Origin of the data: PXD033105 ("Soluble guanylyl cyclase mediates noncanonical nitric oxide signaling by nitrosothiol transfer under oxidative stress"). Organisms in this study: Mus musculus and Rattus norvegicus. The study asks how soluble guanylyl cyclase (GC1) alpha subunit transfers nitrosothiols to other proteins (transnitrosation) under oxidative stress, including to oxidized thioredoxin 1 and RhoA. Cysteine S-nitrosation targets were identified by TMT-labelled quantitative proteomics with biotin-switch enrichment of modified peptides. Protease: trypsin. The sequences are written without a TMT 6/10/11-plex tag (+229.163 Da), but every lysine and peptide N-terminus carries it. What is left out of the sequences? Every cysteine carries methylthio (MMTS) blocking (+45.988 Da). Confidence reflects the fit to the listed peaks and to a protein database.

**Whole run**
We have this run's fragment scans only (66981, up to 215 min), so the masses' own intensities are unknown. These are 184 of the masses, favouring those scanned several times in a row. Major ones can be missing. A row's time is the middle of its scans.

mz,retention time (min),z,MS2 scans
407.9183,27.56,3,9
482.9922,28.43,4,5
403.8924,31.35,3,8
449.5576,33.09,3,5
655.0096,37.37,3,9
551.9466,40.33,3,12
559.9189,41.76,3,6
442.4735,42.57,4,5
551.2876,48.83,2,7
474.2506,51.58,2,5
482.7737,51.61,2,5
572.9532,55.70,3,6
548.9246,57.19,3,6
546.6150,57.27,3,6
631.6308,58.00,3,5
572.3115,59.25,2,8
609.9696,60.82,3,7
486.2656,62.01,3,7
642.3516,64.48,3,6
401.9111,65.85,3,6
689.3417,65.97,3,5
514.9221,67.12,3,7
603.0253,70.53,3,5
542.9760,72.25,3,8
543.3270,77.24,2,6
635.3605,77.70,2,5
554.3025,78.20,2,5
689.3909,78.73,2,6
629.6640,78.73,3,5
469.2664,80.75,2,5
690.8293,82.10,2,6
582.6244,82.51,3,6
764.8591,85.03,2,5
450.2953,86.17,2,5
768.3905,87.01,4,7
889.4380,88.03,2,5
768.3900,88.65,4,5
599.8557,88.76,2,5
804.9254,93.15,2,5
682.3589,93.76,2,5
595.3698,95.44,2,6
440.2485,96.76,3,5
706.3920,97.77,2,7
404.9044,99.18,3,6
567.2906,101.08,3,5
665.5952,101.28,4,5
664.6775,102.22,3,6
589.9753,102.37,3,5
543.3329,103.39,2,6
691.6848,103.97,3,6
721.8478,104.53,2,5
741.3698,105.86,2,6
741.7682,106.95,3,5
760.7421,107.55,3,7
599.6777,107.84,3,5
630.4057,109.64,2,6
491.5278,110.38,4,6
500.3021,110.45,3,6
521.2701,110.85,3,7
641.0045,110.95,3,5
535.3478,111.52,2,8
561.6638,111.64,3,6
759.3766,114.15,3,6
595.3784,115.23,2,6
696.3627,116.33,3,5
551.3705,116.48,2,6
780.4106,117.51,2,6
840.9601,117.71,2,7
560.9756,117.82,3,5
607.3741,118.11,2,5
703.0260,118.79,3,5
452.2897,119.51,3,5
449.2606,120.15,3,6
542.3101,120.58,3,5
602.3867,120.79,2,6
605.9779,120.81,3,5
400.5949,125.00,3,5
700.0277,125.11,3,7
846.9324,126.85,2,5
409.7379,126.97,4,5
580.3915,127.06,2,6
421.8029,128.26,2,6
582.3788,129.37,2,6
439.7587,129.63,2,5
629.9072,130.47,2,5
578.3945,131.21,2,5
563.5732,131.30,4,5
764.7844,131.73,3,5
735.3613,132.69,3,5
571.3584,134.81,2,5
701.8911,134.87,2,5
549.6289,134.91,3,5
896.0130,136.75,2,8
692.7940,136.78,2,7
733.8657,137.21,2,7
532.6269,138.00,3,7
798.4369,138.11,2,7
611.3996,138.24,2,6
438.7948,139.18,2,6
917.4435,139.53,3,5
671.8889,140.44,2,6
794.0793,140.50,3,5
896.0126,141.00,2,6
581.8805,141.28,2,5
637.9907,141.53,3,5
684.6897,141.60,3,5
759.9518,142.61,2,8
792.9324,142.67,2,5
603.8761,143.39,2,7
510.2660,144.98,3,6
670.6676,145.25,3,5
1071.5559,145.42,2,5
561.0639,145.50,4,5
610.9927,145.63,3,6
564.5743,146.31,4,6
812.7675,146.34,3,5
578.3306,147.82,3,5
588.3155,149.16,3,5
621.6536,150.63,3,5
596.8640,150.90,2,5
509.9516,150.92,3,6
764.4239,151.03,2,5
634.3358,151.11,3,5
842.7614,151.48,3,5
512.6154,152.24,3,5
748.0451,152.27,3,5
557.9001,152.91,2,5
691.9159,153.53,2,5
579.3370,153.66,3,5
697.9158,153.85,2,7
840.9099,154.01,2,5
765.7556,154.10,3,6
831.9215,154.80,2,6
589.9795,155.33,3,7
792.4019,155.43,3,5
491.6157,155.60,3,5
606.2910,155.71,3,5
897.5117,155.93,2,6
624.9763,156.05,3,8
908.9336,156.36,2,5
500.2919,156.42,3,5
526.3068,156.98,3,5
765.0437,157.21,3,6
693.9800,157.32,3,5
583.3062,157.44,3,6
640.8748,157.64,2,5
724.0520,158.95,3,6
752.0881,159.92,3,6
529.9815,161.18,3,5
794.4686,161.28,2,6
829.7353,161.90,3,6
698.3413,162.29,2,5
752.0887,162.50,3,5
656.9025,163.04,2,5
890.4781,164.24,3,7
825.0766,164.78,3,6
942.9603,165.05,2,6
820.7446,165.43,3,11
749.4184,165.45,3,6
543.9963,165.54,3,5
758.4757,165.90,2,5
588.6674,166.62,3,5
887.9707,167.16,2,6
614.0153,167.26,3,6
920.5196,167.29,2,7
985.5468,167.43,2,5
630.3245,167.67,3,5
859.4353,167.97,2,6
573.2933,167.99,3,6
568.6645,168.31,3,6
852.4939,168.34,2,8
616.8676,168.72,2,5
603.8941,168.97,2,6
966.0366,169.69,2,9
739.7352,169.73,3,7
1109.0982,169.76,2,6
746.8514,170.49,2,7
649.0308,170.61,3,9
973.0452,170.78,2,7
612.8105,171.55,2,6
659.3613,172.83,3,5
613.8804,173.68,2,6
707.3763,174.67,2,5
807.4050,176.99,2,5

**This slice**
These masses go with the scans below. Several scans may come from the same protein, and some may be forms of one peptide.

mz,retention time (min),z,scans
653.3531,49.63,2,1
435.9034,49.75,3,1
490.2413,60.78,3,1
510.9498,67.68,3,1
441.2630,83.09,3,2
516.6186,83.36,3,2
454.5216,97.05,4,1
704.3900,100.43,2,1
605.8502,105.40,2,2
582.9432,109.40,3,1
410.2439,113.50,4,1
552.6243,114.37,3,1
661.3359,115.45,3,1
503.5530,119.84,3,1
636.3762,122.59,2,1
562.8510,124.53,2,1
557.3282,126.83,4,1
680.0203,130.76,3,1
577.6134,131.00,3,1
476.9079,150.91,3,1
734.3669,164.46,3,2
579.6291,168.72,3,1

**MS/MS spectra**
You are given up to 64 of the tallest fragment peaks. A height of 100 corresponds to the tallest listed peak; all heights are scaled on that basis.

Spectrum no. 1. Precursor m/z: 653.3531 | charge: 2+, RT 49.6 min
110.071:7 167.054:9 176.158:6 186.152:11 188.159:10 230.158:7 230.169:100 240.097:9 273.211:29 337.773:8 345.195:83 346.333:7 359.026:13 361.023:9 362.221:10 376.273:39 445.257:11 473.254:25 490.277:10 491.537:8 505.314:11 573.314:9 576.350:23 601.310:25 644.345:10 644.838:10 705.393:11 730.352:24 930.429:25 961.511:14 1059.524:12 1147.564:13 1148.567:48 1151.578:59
Potential peptides:
1. DQQEAEK, near certain
Source protein: Cytoplasmic dynein 1 heavy chain 1 (Dync1h1, P38650, Rattus norvegicus)
Marked peaks: {"230.169": "intact tag", "345.195": "b(1)", "376.273": "y(1)", "601.310": "b(3)", "930.429": "b(6)", "473.254": "b(2)", "730.352": "b(4)", "576.350": "y(3)", "961.511": "y(6)", "445.257": "a(2)", "705.393": "y(4)", "505.314": "y(2)", "644.345": "prec-H2O++", "644.838": "prec-NH3++", "573.314": "a(3)"}

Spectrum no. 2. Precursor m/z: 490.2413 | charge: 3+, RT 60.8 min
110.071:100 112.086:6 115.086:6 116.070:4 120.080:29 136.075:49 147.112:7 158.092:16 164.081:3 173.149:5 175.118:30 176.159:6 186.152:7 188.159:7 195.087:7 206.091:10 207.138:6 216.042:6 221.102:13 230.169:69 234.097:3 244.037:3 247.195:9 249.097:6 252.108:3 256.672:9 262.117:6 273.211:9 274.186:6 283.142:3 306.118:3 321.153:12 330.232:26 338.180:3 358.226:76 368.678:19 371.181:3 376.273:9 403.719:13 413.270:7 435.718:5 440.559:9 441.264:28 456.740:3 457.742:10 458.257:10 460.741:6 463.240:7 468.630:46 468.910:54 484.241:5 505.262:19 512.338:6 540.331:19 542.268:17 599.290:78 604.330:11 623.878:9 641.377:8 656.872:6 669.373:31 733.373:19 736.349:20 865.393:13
Potential peptides:
1. QM(+15.99)VEHGGFYR, near certain
Source protein: Cytoplasmic dynein 1 heavy chain 1 (Dync1h1, P38650, Rattus norvegicus)
Marked peaks: {"110.071": "H immonium", "599.290": "y(5)", "358.226": "b(1)", "230.169": "intact tag", "468.910": "prec-CH4SO+++", "136.075": "Y immonium", "669.373": "b(4)-CH4SO", "175.118": "y(1)", "120.080": "F immonium", "441.264": "b(2)-CH4SO", "330.232": "a(1)", "736.349": "y(6)", "733.373": "b(4)", "368.678": "y(6)++", "540.331": "b(3)-CH4SO", "505.262": "b(2)", "542.268": "y(4)", "158.092": "y(1)-NH3", "865.393": "y(7)", "321.153": "y(2)-NH3", "604.330": "b(3)", "195.087": "internal HG", "112.086": "R-NH3 immonium", "262.117": "internal GGF", "484.241": "prec-H2O+++", "435.718": "b(5)++", "338.180": "y(2)", "252.108": "internal HGG"}

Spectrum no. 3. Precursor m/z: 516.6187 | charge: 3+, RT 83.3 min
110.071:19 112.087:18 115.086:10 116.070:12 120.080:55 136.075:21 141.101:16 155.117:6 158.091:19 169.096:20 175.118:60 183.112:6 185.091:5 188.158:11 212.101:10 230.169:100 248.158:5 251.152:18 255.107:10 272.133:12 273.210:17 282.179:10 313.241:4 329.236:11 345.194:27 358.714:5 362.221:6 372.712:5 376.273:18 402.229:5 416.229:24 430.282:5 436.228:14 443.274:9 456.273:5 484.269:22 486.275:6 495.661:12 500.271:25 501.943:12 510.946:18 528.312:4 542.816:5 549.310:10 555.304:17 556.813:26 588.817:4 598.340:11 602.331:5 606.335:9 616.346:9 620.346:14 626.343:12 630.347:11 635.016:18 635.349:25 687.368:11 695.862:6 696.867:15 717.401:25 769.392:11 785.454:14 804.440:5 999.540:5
Potential peptides:
1. DRAATSPALFNR, near certain
Source protein: Cytoplasmic dynein 1 heavy chain 1 (Dync1h1, P38650, Rattus norvegicus)
Marked peaks: {"230.169": "intact tag", "175.118": "y(1)", "120.080": "F immonium", "345.194": "b(1)", "556.813": "b(9)++", "500.271": "b(8)++", "717.401": "y(6)", "416.229": "b(6)++", "484.269": "b(2)-NH3", "169.096": "internal PA", "158.091": "y(1)-NH3", "510.946": "prec-NH3+++", "112.087": "R-NH3 immonium", "251.152": "b(2)++", "555.304": "b(3)-NH3", "141.101": "internal PA-CO", "436.228": "y(3)", "620.346": "y(5)", "272.133": "y(2)-NH3", "626.343": "b(4)-NH3", "630.347": "b(10)++", "687.368": "b(11)++", "549.310": "y(4)", "282.179": "internal PAL", "804.440": "y(7)", "602.331": "y(11)++", "999.540": "b(8)", "372.712": "b(5)++", "185.091": "internal SP"}

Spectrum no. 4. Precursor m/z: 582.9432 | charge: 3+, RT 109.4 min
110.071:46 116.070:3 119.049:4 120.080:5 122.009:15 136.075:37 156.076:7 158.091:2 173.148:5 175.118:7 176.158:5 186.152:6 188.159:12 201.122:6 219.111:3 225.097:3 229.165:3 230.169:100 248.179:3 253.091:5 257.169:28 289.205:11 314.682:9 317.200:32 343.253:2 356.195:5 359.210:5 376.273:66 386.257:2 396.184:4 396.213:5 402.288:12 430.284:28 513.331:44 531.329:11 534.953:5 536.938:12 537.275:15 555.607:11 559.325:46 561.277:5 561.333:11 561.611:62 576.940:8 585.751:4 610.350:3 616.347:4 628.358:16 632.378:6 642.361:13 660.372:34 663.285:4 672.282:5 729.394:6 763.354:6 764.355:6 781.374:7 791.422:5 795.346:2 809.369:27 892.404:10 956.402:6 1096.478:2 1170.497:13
Potential peptides:
1. SLETCM(+15.99)YDHK, near certain
Source protein: Cytoplasmic dynein 1 heavy chain 1 (Dync1h1, P38650, Rattus norvegicus)
Marked peaks: {"230.169": "intact tag", "376.273": "y(1)", "561.611": "prec-CH4SO+++", "559.325": "b(3)", "110.071": "H immonium", "513.331": "y(2)", "136.075": "Y immonium", "660.372": "b(4)", "317.200": "b(1)", "430.284": "b(2)", "257.169": "y(2)++", "809.369": "b(5)", "628.358": "y(3)", "642.361": "b(4)-H2O", "1170.497": "y(7)-H2O", "402.288": "a(2)", "289.205": "a(1)", "531.329": "a(3)", "892.404": "b(6)-CH4SO", "314.682": "y(3)++", "576.940": "prec-H2O+++", "781.374": "a(5)", "956.402": "b(6)", "632.378": "a(4)", "791.422": "y(4)", "253.091": "internal DH", "396.213": "y(4)++", "585.751": "y(7)-H2O++", "225.097": "internal DH-CO", "610.350": "y(3)-H2O"}

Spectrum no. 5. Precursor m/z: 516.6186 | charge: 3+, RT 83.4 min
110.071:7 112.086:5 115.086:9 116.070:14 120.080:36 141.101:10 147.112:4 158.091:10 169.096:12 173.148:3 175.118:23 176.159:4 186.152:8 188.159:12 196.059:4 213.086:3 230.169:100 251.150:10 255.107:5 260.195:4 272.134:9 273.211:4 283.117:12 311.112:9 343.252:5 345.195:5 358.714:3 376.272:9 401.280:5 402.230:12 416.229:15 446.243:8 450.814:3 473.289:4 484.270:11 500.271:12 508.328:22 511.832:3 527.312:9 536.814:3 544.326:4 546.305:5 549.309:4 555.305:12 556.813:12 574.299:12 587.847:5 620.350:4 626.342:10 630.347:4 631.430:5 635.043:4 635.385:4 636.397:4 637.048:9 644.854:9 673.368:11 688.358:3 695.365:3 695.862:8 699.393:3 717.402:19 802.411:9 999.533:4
Same precursor as scan 3 and at about the same time. Recurring here: that scan's b(8), b(8)++, b(9)++, b(10)++, y(1), y(4), y(5) and y(6).
Potential peptides:
1. DRAATSPALFNR, near certain
Source protein: Cytoplasmic dynein 1 heavy chain 1 (Dync1h1, P38650, Rattus norvegicus)
Marked peaks: {"230.169": "intact tag", "120.080": "F immonium", "175.118": "y(1)", "717.402": "y(6)", "416.229": "b(6)++", "500.271": "b(8)++", "556.813": "b(9)++", "555.305": "b(3)-NH3", "484.270": "b(2)-NH3", "158.091": "y(1)-NH3", "251.150": "b(2)++", "626.342": "b(4)-NH3", "272.134": "y(2)-NH3", "345.195": "b(1)", "112.086": "R-NH3 immonium", "549.309": "y(4)", "630.347": "b(10)++", "620.350": "y(5)", "999.533": "b(8)"}

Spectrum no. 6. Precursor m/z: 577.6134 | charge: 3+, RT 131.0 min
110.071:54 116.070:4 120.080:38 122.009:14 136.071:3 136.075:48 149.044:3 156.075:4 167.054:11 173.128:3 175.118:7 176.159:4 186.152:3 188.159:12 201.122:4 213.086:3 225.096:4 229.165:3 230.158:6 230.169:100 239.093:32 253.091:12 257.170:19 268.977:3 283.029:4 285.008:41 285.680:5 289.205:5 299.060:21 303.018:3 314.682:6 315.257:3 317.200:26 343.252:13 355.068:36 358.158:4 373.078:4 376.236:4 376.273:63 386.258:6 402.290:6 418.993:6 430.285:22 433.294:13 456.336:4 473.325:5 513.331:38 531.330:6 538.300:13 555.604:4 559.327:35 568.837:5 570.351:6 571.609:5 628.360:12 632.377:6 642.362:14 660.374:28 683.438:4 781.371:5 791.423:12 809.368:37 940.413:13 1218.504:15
Against scan 4, this peptide measures about 15.99 Da lighter. The peaks in common include scan 4's b(4), b(5), y(1), y(2), y(2)++, y(3), y(3)++ and y(4). Shifted by that mass: scan 4's b(6) to 940.413.
Potential peptides:
1. SLETCMYDHK, near certain
Source protein: Cytoplasmic dynein 1 heavy chain 1 (Dync1h1, P38650, Rattus norvegicus)
Marked peaks: {"230.169": "intact tag", "376.273": "y(1)", "110.071": "H immonium", "136.075": "Y immonium", "513.331": "y(2)", "809.368": "b(5)", "559.327": "b(3)", "660.374": "b(4)", "317.200": "b(1)", "430.285": "b(2)", "257.170": "y(2)++", "1218.504": "b(8)", "642.362": "b(4)-H2O", "940.413": "b(6)", "791.423": "y(4)", "628.360": "y(3)", "253.091": "internal DH", "314.682": "y(3)++", "531.330": "a(3)", "402.290": "a(2)", "632.377": "a(4)", "571.609": "prec-H2O+++", "289.205": "a(1)", "781.371": "a(5)", "225.096": "internal DH-CO"}

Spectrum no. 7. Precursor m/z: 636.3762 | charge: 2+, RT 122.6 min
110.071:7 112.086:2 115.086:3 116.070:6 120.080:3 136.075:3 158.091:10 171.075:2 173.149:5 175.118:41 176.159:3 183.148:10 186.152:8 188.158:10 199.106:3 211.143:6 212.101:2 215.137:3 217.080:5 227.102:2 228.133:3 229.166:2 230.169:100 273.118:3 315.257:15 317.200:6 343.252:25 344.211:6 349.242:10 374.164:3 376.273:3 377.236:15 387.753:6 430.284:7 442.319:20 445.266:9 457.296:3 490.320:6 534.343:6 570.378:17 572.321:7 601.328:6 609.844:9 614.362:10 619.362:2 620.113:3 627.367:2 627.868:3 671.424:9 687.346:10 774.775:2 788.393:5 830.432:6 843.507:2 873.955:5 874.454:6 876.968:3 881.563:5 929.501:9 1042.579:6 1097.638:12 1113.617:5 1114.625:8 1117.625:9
Potential peptides:
1. LVQTPLTDR, near certain
Source protein: Cytoplasmic dynein 1 heavy chain 1 (Dync1h1, P38650, Rattus norvegicus)
Marked peaks: {"230.169": "intact tag", "175.118": "y(1)", "343.252": "b(1)", "442.319": "b(2)", "570.378": "b(3)", "315.257": "a(1)", "1097.638": "b(8)", "158.091": "y(1)-NH3", "929.501": "y(8)", "671.424": "b(4)", "601.328": "y(5)", "830.432": "y(7)", "881.563": "b(6)", "627.868": "prec-NH3++", "374.164": "y(3)-NH3", "273.118": "y(2)-NH3", "112.086": "R-NH3 immonium", "627.367": "prec-H2O++"}

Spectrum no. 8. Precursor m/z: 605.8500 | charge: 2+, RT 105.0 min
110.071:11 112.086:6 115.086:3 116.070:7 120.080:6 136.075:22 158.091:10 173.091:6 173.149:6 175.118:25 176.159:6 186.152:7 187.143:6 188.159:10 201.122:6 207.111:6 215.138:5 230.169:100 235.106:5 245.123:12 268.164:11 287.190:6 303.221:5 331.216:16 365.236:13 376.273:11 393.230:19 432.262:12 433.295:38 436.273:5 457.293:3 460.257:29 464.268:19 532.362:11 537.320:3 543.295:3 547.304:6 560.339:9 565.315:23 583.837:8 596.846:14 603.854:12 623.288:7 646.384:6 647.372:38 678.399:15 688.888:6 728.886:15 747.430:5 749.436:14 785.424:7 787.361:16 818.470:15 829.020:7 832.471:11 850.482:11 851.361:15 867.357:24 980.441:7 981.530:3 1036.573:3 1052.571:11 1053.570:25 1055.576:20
Potential peptides:
1. YATLATVSR, near certain
Source protein: Cytoplasmic dynein 1 heavy chain 1 (Dync1h1, P38650, Rattus norvegicus)
Marked peaks: {"230.169": "intact tag", "175.118": "y(1)", "565.315": "b(3)", "136.075": "Y immonium", "393.230": "b(1)", "464.268": "b(2)", "678.399": "b(4)", "818.470": "y(8)", "749.436": "b(5)", "596.846": "prec-H2O++", "365.236": "a(1)", "245.123": "y(2)-NH3", "832.471": "b(6)-H2O", "850.482": "b(6)", "158.091": "y(1)-NH3", "112.086": "R-NH3 immonium", "547.304": "b(3)-H2O", "646.384": "y(6)", "747.430": "y(7)", "436.273": "a(2)", "1036.573": "b(8)", "537.320": "a(3)"}

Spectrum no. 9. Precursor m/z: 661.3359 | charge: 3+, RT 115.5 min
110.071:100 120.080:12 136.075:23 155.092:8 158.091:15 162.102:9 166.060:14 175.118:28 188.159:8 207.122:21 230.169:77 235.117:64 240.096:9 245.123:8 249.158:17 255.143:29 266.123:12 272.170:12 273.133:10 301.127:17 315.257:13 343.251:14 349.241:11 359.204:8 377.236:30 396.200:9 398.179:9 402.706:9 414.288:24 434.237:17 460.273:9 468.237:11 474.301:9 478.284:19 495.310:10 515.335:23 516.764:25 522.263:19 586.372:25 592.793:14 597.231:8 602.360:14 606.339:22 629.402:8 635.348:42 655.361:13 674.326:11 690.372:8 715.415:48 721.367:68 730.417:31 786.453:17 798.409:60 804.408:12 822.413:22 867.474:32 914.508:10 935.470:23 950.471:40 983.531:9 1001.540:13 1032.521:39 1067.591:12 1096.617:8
Potential peptides:
1. FTQDTQPHYIYSPR, near certain
Source protein: Cytoplasmic dynein 1 heavy chain 1 (Dync1h1, P38650, Rattus norvegicus)
Marked peaks: {"110.071": "H immonium", "230.169": "intact tag", "721.367": "b(4)", "235.117": "internal PH", "798.409": "y(6)", "635.348": "y(5)", "950.471": "b(6)", "1032.521": "y(8)", "377.236": "b(1)", "255.143": "y(2)-NH3", "175.118": "y(1)", "516.764": "y(8)++", "136.075": "Y immonium", "935.470": "y(7)", "822.413": "b(5)", "606.339": "b(3)", "207.122": "internal PH-CO", "522.263": "y(4)", "478.284": "b(2)", "301.127": "internal HY", "158.091": "y(1)-NH3", "592.793": "b(8)++", "804.408": "b(5)-H2O", "120.080": "F immonium", "272.170": "y(2)", "349.241": "a(1)", "674.326": "b(9)++", "468.237": "y(7)++", "273.133": "internal HY-CO", "398.179": "internal PHY", "460.273": "b(2)-H2O", "359.204": "y(3)"}

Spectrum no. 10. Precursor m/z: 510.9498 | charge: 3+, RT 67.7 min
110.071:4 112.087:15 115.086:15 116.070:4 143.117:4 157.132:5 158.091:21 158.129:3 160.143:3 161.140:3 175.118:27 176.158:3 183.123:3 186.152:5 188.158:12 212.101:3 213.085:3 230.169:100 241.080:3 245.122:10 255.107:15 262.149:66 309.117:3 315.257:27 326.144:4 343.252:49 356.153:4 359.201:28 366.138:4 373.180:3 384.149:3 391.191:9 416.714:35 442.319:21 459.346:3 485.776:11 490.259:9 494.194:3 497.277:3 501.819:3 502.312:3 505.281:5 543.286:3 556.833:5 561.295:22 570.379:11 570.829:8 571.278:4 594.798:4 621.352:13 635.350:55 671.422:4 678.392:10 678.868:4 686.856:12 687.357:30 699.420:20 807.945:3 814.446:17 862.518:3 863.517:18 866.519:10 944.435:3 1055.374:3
Potential peptides:
1. IVQEDRAVESR, near certain
Source protein: Cytoplasmic dynein 1 heavy chain 1 (Dync1h1, P38650, Rattus norvegicus)
Marked peaks: {"230.169": "intact tag", "262.149": "y(2)", "635.350": "b(9)++", "343.252": "b(1)", "416.714": "y(7)++", "359.201": "y(6)++", "175.118": "y(1)", "315.257": "a(1)", "561.295": "y(5)", "442.319": "b(2)", "158.091": "y(1)-NH3", "699.420": "b(4)", "814.446": "b(5)", "112.087": "R-NH3 immonium", "485.776": "b(6)++", "570.379": "b(3)", "245.122": "y(2)-NH3", "490.259": "y(4)", "391.191": "y(3)", "570.829": "b(8)++", "671.422": "a(4)", "678.868": "b(10)++", "594.798": "y(10)++", "944.435": "y(8)-NH3", "543.286": "y(5)-H2O", "373.180": "y(3)-H2O"}

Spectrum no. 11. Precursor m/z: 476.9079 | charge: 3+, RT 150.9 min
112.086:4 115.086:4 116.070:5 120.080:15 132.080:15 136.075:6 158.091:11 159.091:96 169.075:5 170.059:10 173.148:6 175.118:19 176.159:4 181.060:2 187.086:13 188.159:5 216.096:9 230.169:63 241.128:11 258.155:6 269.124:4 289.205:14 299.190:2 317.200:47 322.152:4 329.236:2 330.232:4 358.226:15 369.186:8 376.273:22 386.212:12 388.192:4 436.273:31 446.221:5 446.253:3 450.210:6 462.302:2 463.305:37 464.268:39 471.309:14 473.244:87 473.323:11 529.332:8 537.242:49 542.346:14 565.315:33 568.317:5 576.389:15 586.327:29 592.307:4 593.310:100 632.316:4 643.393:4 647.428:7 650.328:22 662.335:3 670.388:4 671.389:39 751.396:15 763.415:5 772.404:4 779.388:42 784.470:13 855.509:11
Potential peptides:
1. SFEWLSQM(+15.99)R, near certain
Source protein: Cytoplasmic dynein 1 heavy chain 1 (Dync1h1, P38650, Rattus norvegicus)
Marked peaks: {"593.310": "b(3)", "159.091": "W immonium", "473.244": "y(4)-CH4SO", "230.169": "intact tag", "537.242": "y(4)", "317.200": "b(1)", "779.388": "b(4)", "464.268": "b(2)", "565.315": "a(3)", "436.273": "a(2)", "586.327": "y(5)-CH4SO", "650.328": "y(5)", "175.118": "y(1)", "751.396": "a(4)", "120.080": "F immonium", "289.205": "a(1)", "386.212": "y(3)-CH4SO", "158.091": "y(1)-NH3", "216.096": "internal SQ", "258.155": "y(2)-CH4SO", "450.210": "y(3)", "112.086": "R-NH3 immonium", "322.152": "y(2)", "772.404": "y(6)-CH4SO", "269.124": "y(4)++", "632.316": "y(5)-H2O", "446.253": "b(2)-H2O"}
Looks chimeric with: QLAELAISK (3+, m/z 477.64): y(1) 376.273, y(2) 463.305, b(2) 471.309, b(3) 542.346, y(3) 576.389, y(4) 647.428, b(4) 671.389, b(5) 784.470, b(6) 855.509

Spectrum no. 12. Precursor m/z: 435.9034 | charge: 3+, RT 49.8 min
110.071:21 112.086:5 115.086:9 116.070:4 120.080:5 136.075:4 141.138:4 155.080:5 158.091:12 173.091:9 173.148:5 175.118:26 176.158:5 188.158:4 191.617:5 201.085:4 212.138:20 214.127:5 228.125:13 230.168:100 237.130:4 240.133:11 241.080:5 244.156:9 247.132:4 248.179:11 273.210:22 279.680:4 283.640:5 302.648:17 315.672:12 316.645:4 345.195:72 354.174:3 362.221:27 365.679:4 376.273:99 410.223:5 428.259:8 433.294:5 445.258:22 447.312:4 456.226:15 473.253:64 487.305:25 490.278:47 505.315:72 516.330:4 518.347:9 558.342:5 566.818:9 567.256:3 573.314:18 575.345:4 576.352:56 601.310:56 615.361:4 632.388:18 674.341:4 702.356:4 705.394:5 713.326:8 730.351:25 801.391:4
The same neutral mass as scan 1, in a different charge state and at about the same time. Recurring here: scan 1's b(1), b(2), b(3), b(4), y(1), y(2), y(3) and y(4).
Potential peptides:
1. DQQEAEK, near certain
Source protein: Cytoplasmic dynein 1 heavy chain 1 (Dync1h1, P38650, Rattus norvegicus)
Marked peaks: {"230.168": "intact tag", "376.273": "y(1)", "345.195": "b(1)", "505.315": "y(2)", "473.253": "b(2)", "576.352": "y(3)", "601.310": "b(3)", "487.305": "y(2)-H2O", "730.351": "b(4)", "445.258": "a(2)", "573.314": "a(3)", "456.226": "b(2)-NH3", "173.091": "internal EA-CO", "244.156": "y(2)-H2O++", "713.326": "b(4)-NH3", "705.394": "y(4)", "558.342": "y(3)-H2O", "702.356": "a(4)", "201.085": "internal EA", "801.391": "b(5)"}

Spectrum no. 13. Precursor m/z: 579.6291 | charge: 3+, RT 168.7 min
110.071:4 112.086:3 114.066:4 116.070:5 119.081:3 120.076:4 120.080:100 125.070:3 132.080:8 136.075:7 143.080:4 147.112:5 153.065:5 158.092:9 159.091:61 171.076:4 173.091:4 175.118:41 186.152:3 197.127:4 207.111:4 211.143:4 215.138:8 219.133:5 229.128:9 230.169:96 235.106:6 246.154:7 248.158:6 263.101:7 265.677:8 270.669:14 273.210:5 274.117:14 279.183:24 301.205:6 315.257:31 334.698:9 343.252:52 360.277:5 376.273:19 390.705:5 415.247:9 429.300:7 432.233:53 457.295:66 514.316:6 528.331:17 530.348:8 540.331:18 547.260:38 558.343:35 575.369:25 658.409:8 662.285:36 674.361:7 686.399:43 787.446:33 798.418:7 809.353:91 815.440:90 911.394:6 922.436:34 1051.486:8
Potential peptides:
1. LNTQEIFDDWAR, near certain
Source protein: Cytoplasmic dynein 1 heavy chain 1 (Dync1h1, P38650, Rattus norvegicus)
Marked peaks: {"120.080": "F immonium", "230.169": "intact tag", "809.353": "y(6)", "815.440": "b(5)", "457.295": "b(2)", "159.091": "W immonium", "432.233": "y(3)", "343.252": "b(1)", "686.399": "b(4)", "175.118": "y(1)", "547.260": "y(4)", "662.285": "y(5)", "558.343": "b(3)", "922.436": "y(7)", "787.446": "a(5)", "315.257": "a(1)", "540.331": "b(3)-H2O", "158.092": "y(1)-NH3", "229.128": "y(2)-NH3", "658.409": "a(4)", "530.348": "a(3)", "1051.486": "y(8)", "429.300": "a(2)", "798.418": "b(5)-NH3", "263.101": "internal FD", "246.154": "y(2)", "235.106": "internal FD-CO", "112.086": "R-NH3 immonium"}

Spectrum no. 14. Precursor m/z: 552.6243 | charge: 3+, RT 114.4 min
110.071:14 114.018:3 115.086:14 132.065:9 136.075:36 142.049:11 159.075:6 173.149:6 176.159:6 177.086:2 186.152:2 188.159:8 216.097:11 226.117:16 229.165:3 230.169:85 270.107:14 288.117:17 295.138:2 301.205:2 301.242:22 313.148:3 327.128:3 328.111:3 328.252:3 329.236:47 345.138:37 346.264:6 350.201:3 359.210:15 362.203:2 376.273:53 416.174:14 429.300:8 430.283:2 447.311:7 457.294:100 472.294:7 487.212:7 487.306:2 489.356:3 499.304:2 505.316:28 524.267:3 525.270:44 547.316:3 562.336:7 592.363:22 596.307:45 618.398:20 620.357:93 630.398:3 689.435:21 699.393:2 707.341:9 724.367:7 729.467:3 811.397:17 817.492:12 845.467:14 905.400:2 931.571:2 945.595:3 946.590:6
Potential peptides:
1. VQYPQSQACK, near certain
Source protein: Cytoplasmic dynein 1 heavy chain 1 (Dync1h1, P38650, Rattus norvegicus)
Marked peaks: {"457.294": "b(2)", "620.357": "b(3)", "230.169": "intact tag", "376.273": "y(1)", "329.236": "b(1)", "596.307": "y(3)", "525.270": "y(2)", "136.075": "Y immonium", "301.242": "a(1)", "592.363": "a(3)", "811.397": "y(5)", "226.117": "internal PQ", "845.467": "b(5)", "216.097": "internal QS", "707.341": "y(4)-NH3", "429.300": "a(2)", "724.367": "y(4)", "313.148": "internal PQS", "295.138": "internal PQS-H2O", "699.393": "b(4)-H2O"}

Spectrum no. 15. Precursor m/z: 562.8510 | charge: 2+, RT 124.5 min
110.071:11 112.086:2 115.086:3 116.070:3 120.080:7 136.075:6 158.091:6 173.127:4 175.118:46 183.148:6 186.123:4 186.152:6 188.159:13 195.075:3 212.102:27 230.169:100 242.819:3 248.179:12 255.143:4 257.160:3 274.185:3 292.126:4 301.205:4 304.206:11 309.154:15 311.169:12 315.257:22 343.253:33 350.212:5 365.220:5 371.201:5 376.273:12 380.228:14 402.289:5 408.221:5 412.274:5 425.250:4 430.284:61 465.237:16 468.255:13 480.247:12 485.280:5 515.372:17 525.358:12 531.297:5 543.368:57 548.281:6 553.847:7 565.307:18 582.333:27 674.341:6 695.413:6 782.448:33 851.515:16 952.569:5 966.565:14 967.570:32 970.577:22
Potential peptides:
1. LSLPPNVR, near certain
Source protein: Cytoplasmic dynein 1 heavy chain 1 (Dync1h1, P38650, Rattus norvegicus)
Marked peaks: {"230.169": "intact tag", "430.284": "b(2)", "543.368": "b(3)", "175.118": "y(1)", "343.253": "b(1)", "782.448": "y(7)", "582.333": "y(5)", "212.102": "internal PN", "315.257": "a(1)", "565.307": "y(5)-NH3", "515.372": "a(3)", "851.515": "b(6)", "309.154": "internal PPN", "468.255": "y(4)-NH3", "525.358": "b(3)-H2O", "311.169": "internal PNV", "553.847": "prec-H2O++", "695.413": "y(6)", "158.091": "y(1)-NH3", "402.289": "a(2)", "371.201": "y(3)-NH3", "412.274": "b(2)-H2O", "485.280": "y(4)", "408.221": "internal PPNV", "274.185": "y(2)", "257.160": "y(2)-NH3", "112.086": "R-NH3 immonium"}

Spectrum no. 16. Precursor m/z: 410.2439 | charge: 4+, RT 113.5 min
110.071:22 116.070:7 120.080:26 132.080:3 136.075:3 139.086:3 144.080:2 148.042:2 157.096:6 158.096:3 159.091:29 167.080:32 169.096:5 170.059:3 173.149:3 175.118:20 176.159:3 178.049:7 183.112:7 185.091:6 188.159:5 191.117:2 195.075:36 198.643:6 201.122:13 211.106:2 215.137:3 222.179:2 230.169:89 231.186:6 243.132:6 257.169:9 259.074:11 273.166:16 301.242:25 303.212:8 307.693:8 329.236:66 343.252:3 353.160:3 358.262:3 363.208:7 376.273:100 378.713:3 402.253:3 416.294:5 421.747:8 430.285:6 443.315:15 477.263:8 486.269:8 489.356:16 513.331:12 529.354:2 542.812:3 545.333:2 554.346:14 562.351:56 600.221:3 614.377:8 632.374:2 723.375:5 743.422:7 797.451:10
Potential peptides:
1. VPQIEVETHK, near certain
Source protein: Cytoplasmic dynein 1 heavy chain 1 (Dync1h1, P38650, Rattus norvegicus)
Marked peaks: {"376.273": "y(1)", "230.169": "intact tag", "329.236": "b(1)", "301.242": "a(1)", "110.071": "H immonium", "554.346": "b(3)", "513.331": "y(2)", "257.169": "y(2)++", "614.377": "y(3)", "477.263": "y(6)-H2O++", "421.747": "y(5)++", "486.269": "y(6)++", "307.693": "y(3)++", "363.208": "y(4)-H2O++", "743.422": "y(4)", "542.812": "y(7)++", "358.262": "y(1)-H2O"}

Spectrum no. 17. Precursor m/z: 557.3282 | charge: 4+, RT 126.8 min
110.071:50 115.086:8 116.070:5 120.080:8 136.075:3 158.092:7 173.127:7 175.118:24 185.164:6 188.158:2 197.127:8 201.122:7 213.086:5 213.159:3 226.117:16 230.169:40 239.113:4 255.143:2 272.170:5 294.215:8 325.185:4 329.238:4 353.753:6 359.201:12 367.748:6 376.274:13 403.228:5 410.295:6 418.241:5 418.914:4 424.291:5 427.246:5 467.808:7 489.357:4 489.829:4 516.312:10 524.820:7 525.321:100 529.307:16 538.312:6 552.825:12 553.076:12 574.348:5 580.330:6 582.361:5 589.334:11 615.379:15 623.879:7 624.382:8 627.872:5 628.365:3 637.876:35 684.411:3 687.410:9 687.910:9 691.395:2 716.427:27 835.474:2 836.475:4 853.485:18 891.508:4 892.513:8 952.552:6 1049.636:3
Potential peptides:
1. KFLSDPQVHTVLVER, near certain
Source protein: Cytoplasmic dynein 1 heavy chain 1 (Dync1h1, P38650, Rattus norvegicus)
Marked peaks: {"525.321": "b(5)++", "110.071": "H immonium", "230.169": "intact tag", "637.876": "b(7)++", "716.427": "y(6)", "175.118": "y(1)", "853.485": "y(7)", "226.117": "internal PQ", "615.379": "y(5)", "552.825": "prec-H2O++++", "553.076": "prec-NH3++++", "589.334": "y(10)++", "516.312": "y(4)", "687.910": "b(8)++ M+1", "687.410": "b(8)++", "120.080": "F immonium", "294.215": "b(1)++", "201.122": "internal LS", "173.127": "internal LS-CO", "467.808": "b(4)++", "158.092": "y(1)-NH3", "952.552": "y(8)", "367.748": "b(2)++", "580.330": "y(10)-H2O++", "185.164": "internal VL-CO", "427.246": "y(7)++", "418.241": "y(7)-H2O++", "213.086": "internal DP", "403.228": "y(3)", "424.291": "b(3)++", "239.113": "internal HT", "325.185": "internal PQV", "213.159": "internal VL", "1049.636": "b(5)", "835.474": "y(7)-H2O"}

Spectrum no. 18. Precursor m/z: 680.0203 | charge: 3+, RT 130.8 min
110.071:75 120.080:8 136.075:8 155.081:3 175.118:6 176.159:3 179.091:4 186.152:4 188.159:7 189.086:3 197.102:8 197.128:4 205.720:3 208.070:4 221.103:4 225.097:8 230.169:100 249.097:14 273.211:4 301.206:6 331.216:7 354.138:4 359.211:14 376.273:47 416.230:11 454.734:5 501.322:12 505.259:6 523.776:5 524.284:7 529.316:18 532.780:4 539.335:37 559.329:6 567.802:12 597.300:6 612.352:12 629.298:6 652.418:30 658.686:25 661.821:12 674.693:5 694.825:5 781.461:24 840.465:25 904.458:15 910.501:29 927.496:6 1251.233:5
Potential peptides:
1. EGLM(+15.99)LDSHEELYK, near certain
Source protein: Cytoplasmic dynein 1 heavy chain 1 (Dync1h1, P38650, Rattus norvegicus)
Marked peaks: {"230.169": "intact tag", "110.071": "H immonium", "376.273": "y(1)", "539.335": "y(2)", "652.418": "y(3)", "910.501": "y(5)", "840.465": "b(6)-CH4SO", "658.686": "prec-CH4SO+++", "781.461": "y(4)", "529.316": "b(3)", "904.458": "b(6)", "359.211": "b(1)", "567.802": "y(7)++", "612.352": "b(4)-CH4SO", "501.322": "a(3)", "416.230": "b(2)", "136.075": "Y immonium", "225.097": "internal SH", "197.102": "internal SH-CO", "524.284": "y(6)++", "331.216": "a(1)", "927.496": "b(7)-CH4SO", "629.298": "b(9)++", "354.138": "internal SHE"}

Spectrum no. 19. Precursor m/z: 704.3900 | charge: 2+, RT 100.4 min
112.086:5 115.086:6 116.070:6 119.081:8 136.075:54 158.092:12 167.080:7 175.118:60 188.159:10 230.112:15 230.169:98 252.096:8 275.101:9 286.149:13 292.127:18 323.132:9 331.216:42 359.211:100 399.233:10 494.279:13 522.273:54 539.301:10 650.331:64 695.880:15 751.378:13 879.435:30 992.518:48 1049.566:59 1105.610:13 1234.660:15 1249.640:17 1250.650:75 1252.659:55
Potential peptides:
1. EYQTQLIQR, near certain
Source protein: Cytoplasmic dynein 1 heavy chain 1 (Dync1h1, P38650, Rattus norvegicus)
Marked peaks: {"359.211": "b(1)", "230.169": "intact tag", "650.331": "b(3)", "175.118": "y(1)", "1049.566": "y(8)", "522.273": "b(2)", "136.075": "Y immonium", "992.518": "b(6)", "331.216": "a(1)", "879.435": "b(5)", "292.127": "internal YQ", "230.112": "internal QT", "695.880": "prec-NH3++", "751.378": "b(4)", "286.149": "y(2)-NH3", "494.279": "a(2)", "1105.610": "b(7)", "158.092": "y(1)-NH3", "399.233": "y(3)-NH3", "112.086": "R-NH3 immonium"}

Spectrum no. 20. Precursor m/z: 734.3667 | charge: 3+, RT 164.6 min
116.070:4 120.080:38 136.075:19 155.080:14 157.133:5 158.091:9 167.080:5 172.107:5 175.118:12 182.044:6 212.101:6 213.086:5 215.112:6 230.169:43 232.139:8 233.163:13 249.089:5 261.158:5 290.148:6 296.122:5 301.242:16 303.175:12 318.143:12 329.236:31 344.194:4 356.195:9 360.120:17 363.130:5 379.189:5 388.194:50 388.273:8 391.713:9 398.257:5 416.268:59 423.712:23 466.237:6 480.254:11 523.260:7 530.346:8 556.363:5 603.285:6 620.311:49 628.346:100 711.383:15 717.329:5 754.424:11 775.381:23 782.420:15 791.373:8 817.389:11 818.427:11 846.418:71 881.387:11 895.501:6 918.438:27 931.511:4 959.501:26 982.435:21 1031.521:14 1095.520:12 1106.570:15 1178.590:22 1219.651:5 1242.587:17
Potential peptides:
1. VSPDM(+15.99)AIFITM(+15.99)NPGYAGR, near certain
Source protein: Cytoplasmic dynein 1 heavy chain 1 (Dync1h1, P38650, Rattus norvegicus)
Marked peaks: {"628.346": "b(4)", "846.418": "b(6)", "416.268": "b(2)", "620.311": "y(6)", "230.169": "intact tag", "120.080": "F immonium", "329.236": "b(1)", "918.438": "y(9)-CH4SO", "959.501": "b(7)", "775.381": "b(5)", "1178.590": "y(11)-CH4SO", "982.435": "y(9)", "136.075": "Y immonium", "360.120": "internal PDM(+15.99)", "1242.587": "y(11)", "301.242": "a(1)", "782.420": "b(6)-CH4SO", "1106.570": "b(8)", "711.383": "b(5)-CH4SO", "155.080": "internal PG", "1031.521": "y(10)-CH4SO", "233.163": "internal IF-CO", "1095.520": "y(10)", "303.175": "y(3)", "318.143": "internal PGY", "175.118": "y(1)", "817.389": "y(8)-CH4SO", "818.427": "a(6)", "881.387": "y(8)", "158.091": "y(1)-NH3", "232.139": "y(2)", "388.273": "a(2)", "523.260": "y(5)", "895.501": "b(7)-CH4SO", "603.285": "y(6)-NH3", "212.101": "internal NP", "215.112": "y(2)-NH3", "466.237": "y(4)", "261.158": "internal IF", "249.089": "internal TM(+15.99)", "717.329": "y(7)-NH3", "398.257": "b(2)-H2O", "213.086": "internal PD", "1219.651": "b(9)", "363.130": "internal TM(+15.99)N", "931.511": "a(7)"}

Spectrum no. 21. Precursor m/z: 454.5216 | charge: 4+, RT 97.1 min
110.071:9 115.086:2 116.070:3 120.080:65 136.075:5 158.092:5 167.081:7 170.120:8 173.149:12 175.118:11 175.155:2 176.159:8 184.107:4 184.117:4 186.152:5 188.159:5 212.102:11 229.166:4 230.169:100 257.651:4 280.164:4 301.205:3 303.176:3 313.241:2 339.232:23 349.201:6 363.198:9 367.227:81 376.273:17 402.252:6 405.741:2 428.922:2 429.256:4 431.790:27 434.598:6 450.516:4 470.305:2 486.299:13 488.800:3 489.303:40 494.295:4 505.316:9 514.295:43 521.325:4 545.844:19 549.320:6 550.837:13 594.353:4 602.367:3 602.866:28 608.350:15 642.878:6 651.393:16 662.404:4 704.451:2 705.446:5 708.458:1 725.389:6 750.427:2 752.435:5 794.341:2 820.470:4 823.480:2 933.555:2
Potential peptides:
1. HFPNIDKEK, near certain
Source protein: Cytoplasmic dynein 1 heavy chain 1 (Dync1h1, P38650, Rattus norvegicus)
Marked peaks: {"230.169": "intact tag", "367.227": "b(1)", "120.080": "F immonium", "514.295": "b(2)", "489.303": "y(4)++", "602.866": "y(6)++", "431.790": "y(3)++", "339.232": "a(1)", "545.844": "y(5)++", "376.273": "y(1)", "651.393": "y(7)++", "486.299": "a(2)", "212.102": "internal PN", "363.198": "b(4)++", "505.316": "y(2)", "110.071": "H immonium", "725.389": "b(4)", "434.598": "y(7)+++", "642.878": "y(7)-NH3++", "257.651": "b(2)++", "184.117": "b(1)++", "184.107": "internal PN-CO", "594.353": "y(6)-NH3++", "820.470": "b(5)-H2O"}

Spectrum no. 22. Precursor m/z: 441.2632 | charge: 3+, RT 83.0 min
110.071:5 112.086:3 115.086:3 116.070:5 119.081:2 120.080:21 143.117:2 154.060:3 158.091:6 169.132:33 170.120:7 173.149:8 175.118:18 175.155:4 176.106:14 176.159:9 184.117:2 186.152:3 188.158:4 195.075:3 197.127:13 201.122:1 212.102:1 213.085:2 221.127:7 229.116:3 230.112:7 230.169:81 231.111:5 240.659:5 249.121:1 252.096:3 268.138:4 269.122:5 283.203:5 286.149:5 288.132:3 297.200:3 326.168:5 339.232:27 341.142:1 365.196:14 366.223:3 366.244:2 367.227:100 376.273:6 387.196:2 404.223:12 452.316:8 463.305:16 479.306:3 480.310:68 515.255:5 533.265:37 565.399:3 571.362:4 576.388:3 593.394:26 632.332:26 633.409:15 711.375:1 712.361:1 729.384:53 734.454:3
Potential peptides:
1. HLLPVETQR, near certain
Source protein: Cytoplasmic dynein 1 heavy chain 1 (Dync1h1, P38650, Rattus norvegicus)
Marked peaks: {"367.227": "b(1)", "230.169": "intact tag", "480.310": "b(2)", "729.384": "y(6)", "533.265": "y(4)", "169.132": "internal PV-CO", "339.232": "a(1)", "593.394": "b(3)", "632.332": "y(5)", "175.118": "y(1)", "365.196": "y(6)++", "197.127": "internal PV", "404.223": "y(3)", "452.316": "a(2)", "230.112": "internal TQ", "158.091": "y(1)-NH3", "286.149": "y(2)-NH3", "110.071": "H immonium", "515.255": "y(4)-H2O", "240.659": "b(2)++", "326.168": "internal PVE", "112.086": "R-NH3 immonium", "565.399": "a(3)", "229.116": "internal VE", "297.200": "b(3)++", "184.117": "b(1)++", "387.196": "y(3)-NH3", "712.361": "y(6)-NH3", "711.375": "y(6)-H2O", "212.102": "internal TQ-H2O", "201.122": "internal VE-CO"}

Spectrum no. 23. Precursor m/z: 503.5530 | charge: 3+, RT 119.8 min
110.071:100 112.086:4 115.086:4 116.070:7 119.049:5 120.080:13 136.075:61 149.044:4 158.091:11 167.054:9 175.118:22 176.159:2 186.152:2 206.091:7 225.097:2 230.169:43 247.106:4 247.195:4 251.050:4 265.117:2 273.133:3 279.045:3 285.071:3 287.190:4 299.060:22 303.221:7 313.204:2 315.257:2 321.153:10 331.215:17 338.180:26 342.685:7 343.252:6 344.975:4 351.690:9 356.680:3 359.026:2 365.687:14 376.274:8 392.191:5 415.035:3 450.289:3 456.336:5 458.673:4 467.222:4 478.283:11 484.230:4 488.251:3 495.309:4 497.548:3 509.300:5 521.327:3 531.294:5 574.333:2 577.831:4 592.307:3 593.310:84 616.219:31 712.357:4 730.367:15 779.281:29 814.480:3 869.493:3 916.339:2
Potential peptides:
1. TFDHYCEYR, near certain
Source protein: Cytoplasmic dynein 1 heavy chain 1 (Dync1h1, P38650, Rattus norvegicus)
Marked peaks: {"110.071": "H immonium", "593.310": "b(3)", "136.075": "Y immonium", "230.169": "intact tag", "616.219": "y(4)", "779.281": "y(5)", "338.180": "y(2)", "175.118": "y(1)", "331.215": "b(1)", "730.367": "b(4)", "365.687": "b(4)++", "120.080": "F immonium", "158.091": "y(1)-NH3", "478.283": "b(2)", "321.153": "y(2)-NH3", "303.221": "a(1)", "467.222": "y(3)", "112.086": "R-NH3 immonium", "251.050": "internal CE-CO", "712.357": "b(4)-H2O", "458.673": "y(6)++", "497.548": "prec-H2O+++", "279.045": "internal CE", "450.289": "a(2)", "356.680": "b(4)-H2O++", "916.339": "y(6)"}

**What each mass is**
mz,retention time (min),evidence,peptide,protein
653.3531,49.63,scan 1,DQQEAEK,Dync1h1
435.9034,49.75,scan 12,DQQEAEK,Dync1h1
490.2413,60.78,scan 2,QM(+15.99)VEHGGFYR,Dync1h1
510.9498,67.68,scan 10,IVQEDRAVESR,Dync1h1
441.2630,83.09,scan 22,HLLPVETQR,Dync1h1
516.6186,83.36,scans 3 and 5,DRAATSPALFNR,Dync1h1
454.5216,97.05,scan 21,HFPNIDKEK,Dync1h1
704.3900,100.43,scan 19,EYQTQLIQR,Dync1h1
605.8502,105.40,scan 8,YATLATVSR,Dync1h1
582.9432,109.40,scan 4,SLETCM(+15.99)YDHK,Dync1h1
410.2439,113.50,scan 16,VPQIEVETHK,Dync1h1
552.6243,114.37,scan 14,VQYPQSQACK,Dync1h1
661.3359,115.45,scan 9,FTQDTQPHYIYSPR,Dync1h1
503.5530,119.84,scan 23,TFDHYCEYR,Dync1h1
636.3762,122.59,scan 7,LVQTPLTDR,Dync1h1
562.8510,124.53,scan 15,LSLPPNVR,Dync1h1
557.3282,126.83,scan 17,KFLSDPQVHTVLVER,Dync1h1
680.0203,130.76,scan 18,EGLM(+15.99)LDSHEELYK,Dync1h1
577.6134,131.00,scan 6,SLETCMYDHK,Dync1h1
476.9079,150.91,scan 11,SFEWLSQM(+15.99)R,Dync1h1
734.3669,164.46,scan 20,VSPDM(+15.99)AIFITM(+15.99)NPGYAGR,Dync1h1
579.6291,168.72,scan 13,LNTQEIFDDWAR,Dync1h1

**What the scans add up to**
- Scans 1, 2, 3, 4, 5, 6, 7, 8, 9, 10, 11, 12, 13, 14, 15, 16, 17, 18, 19, 20, 21, 22 and 23: 20 peptides of Cytoplasmic dynein 1 heavy chain 1 (Dync1h1, P38650, Rattus norvegicus). These scans cover residues 65-79, 601-609, 623-632, 691-702, 861-870, 1241-1251, 1557-1565, 1833-1841, 1877-1885, 2006-2023, 2331-2338, 2348-2356, 2550-2559, 2632-2640, 2683-2692, 2782-2795, 2855-2863, 3038-3050, 3075-3086 and 3244-3250 of its 4644 residues.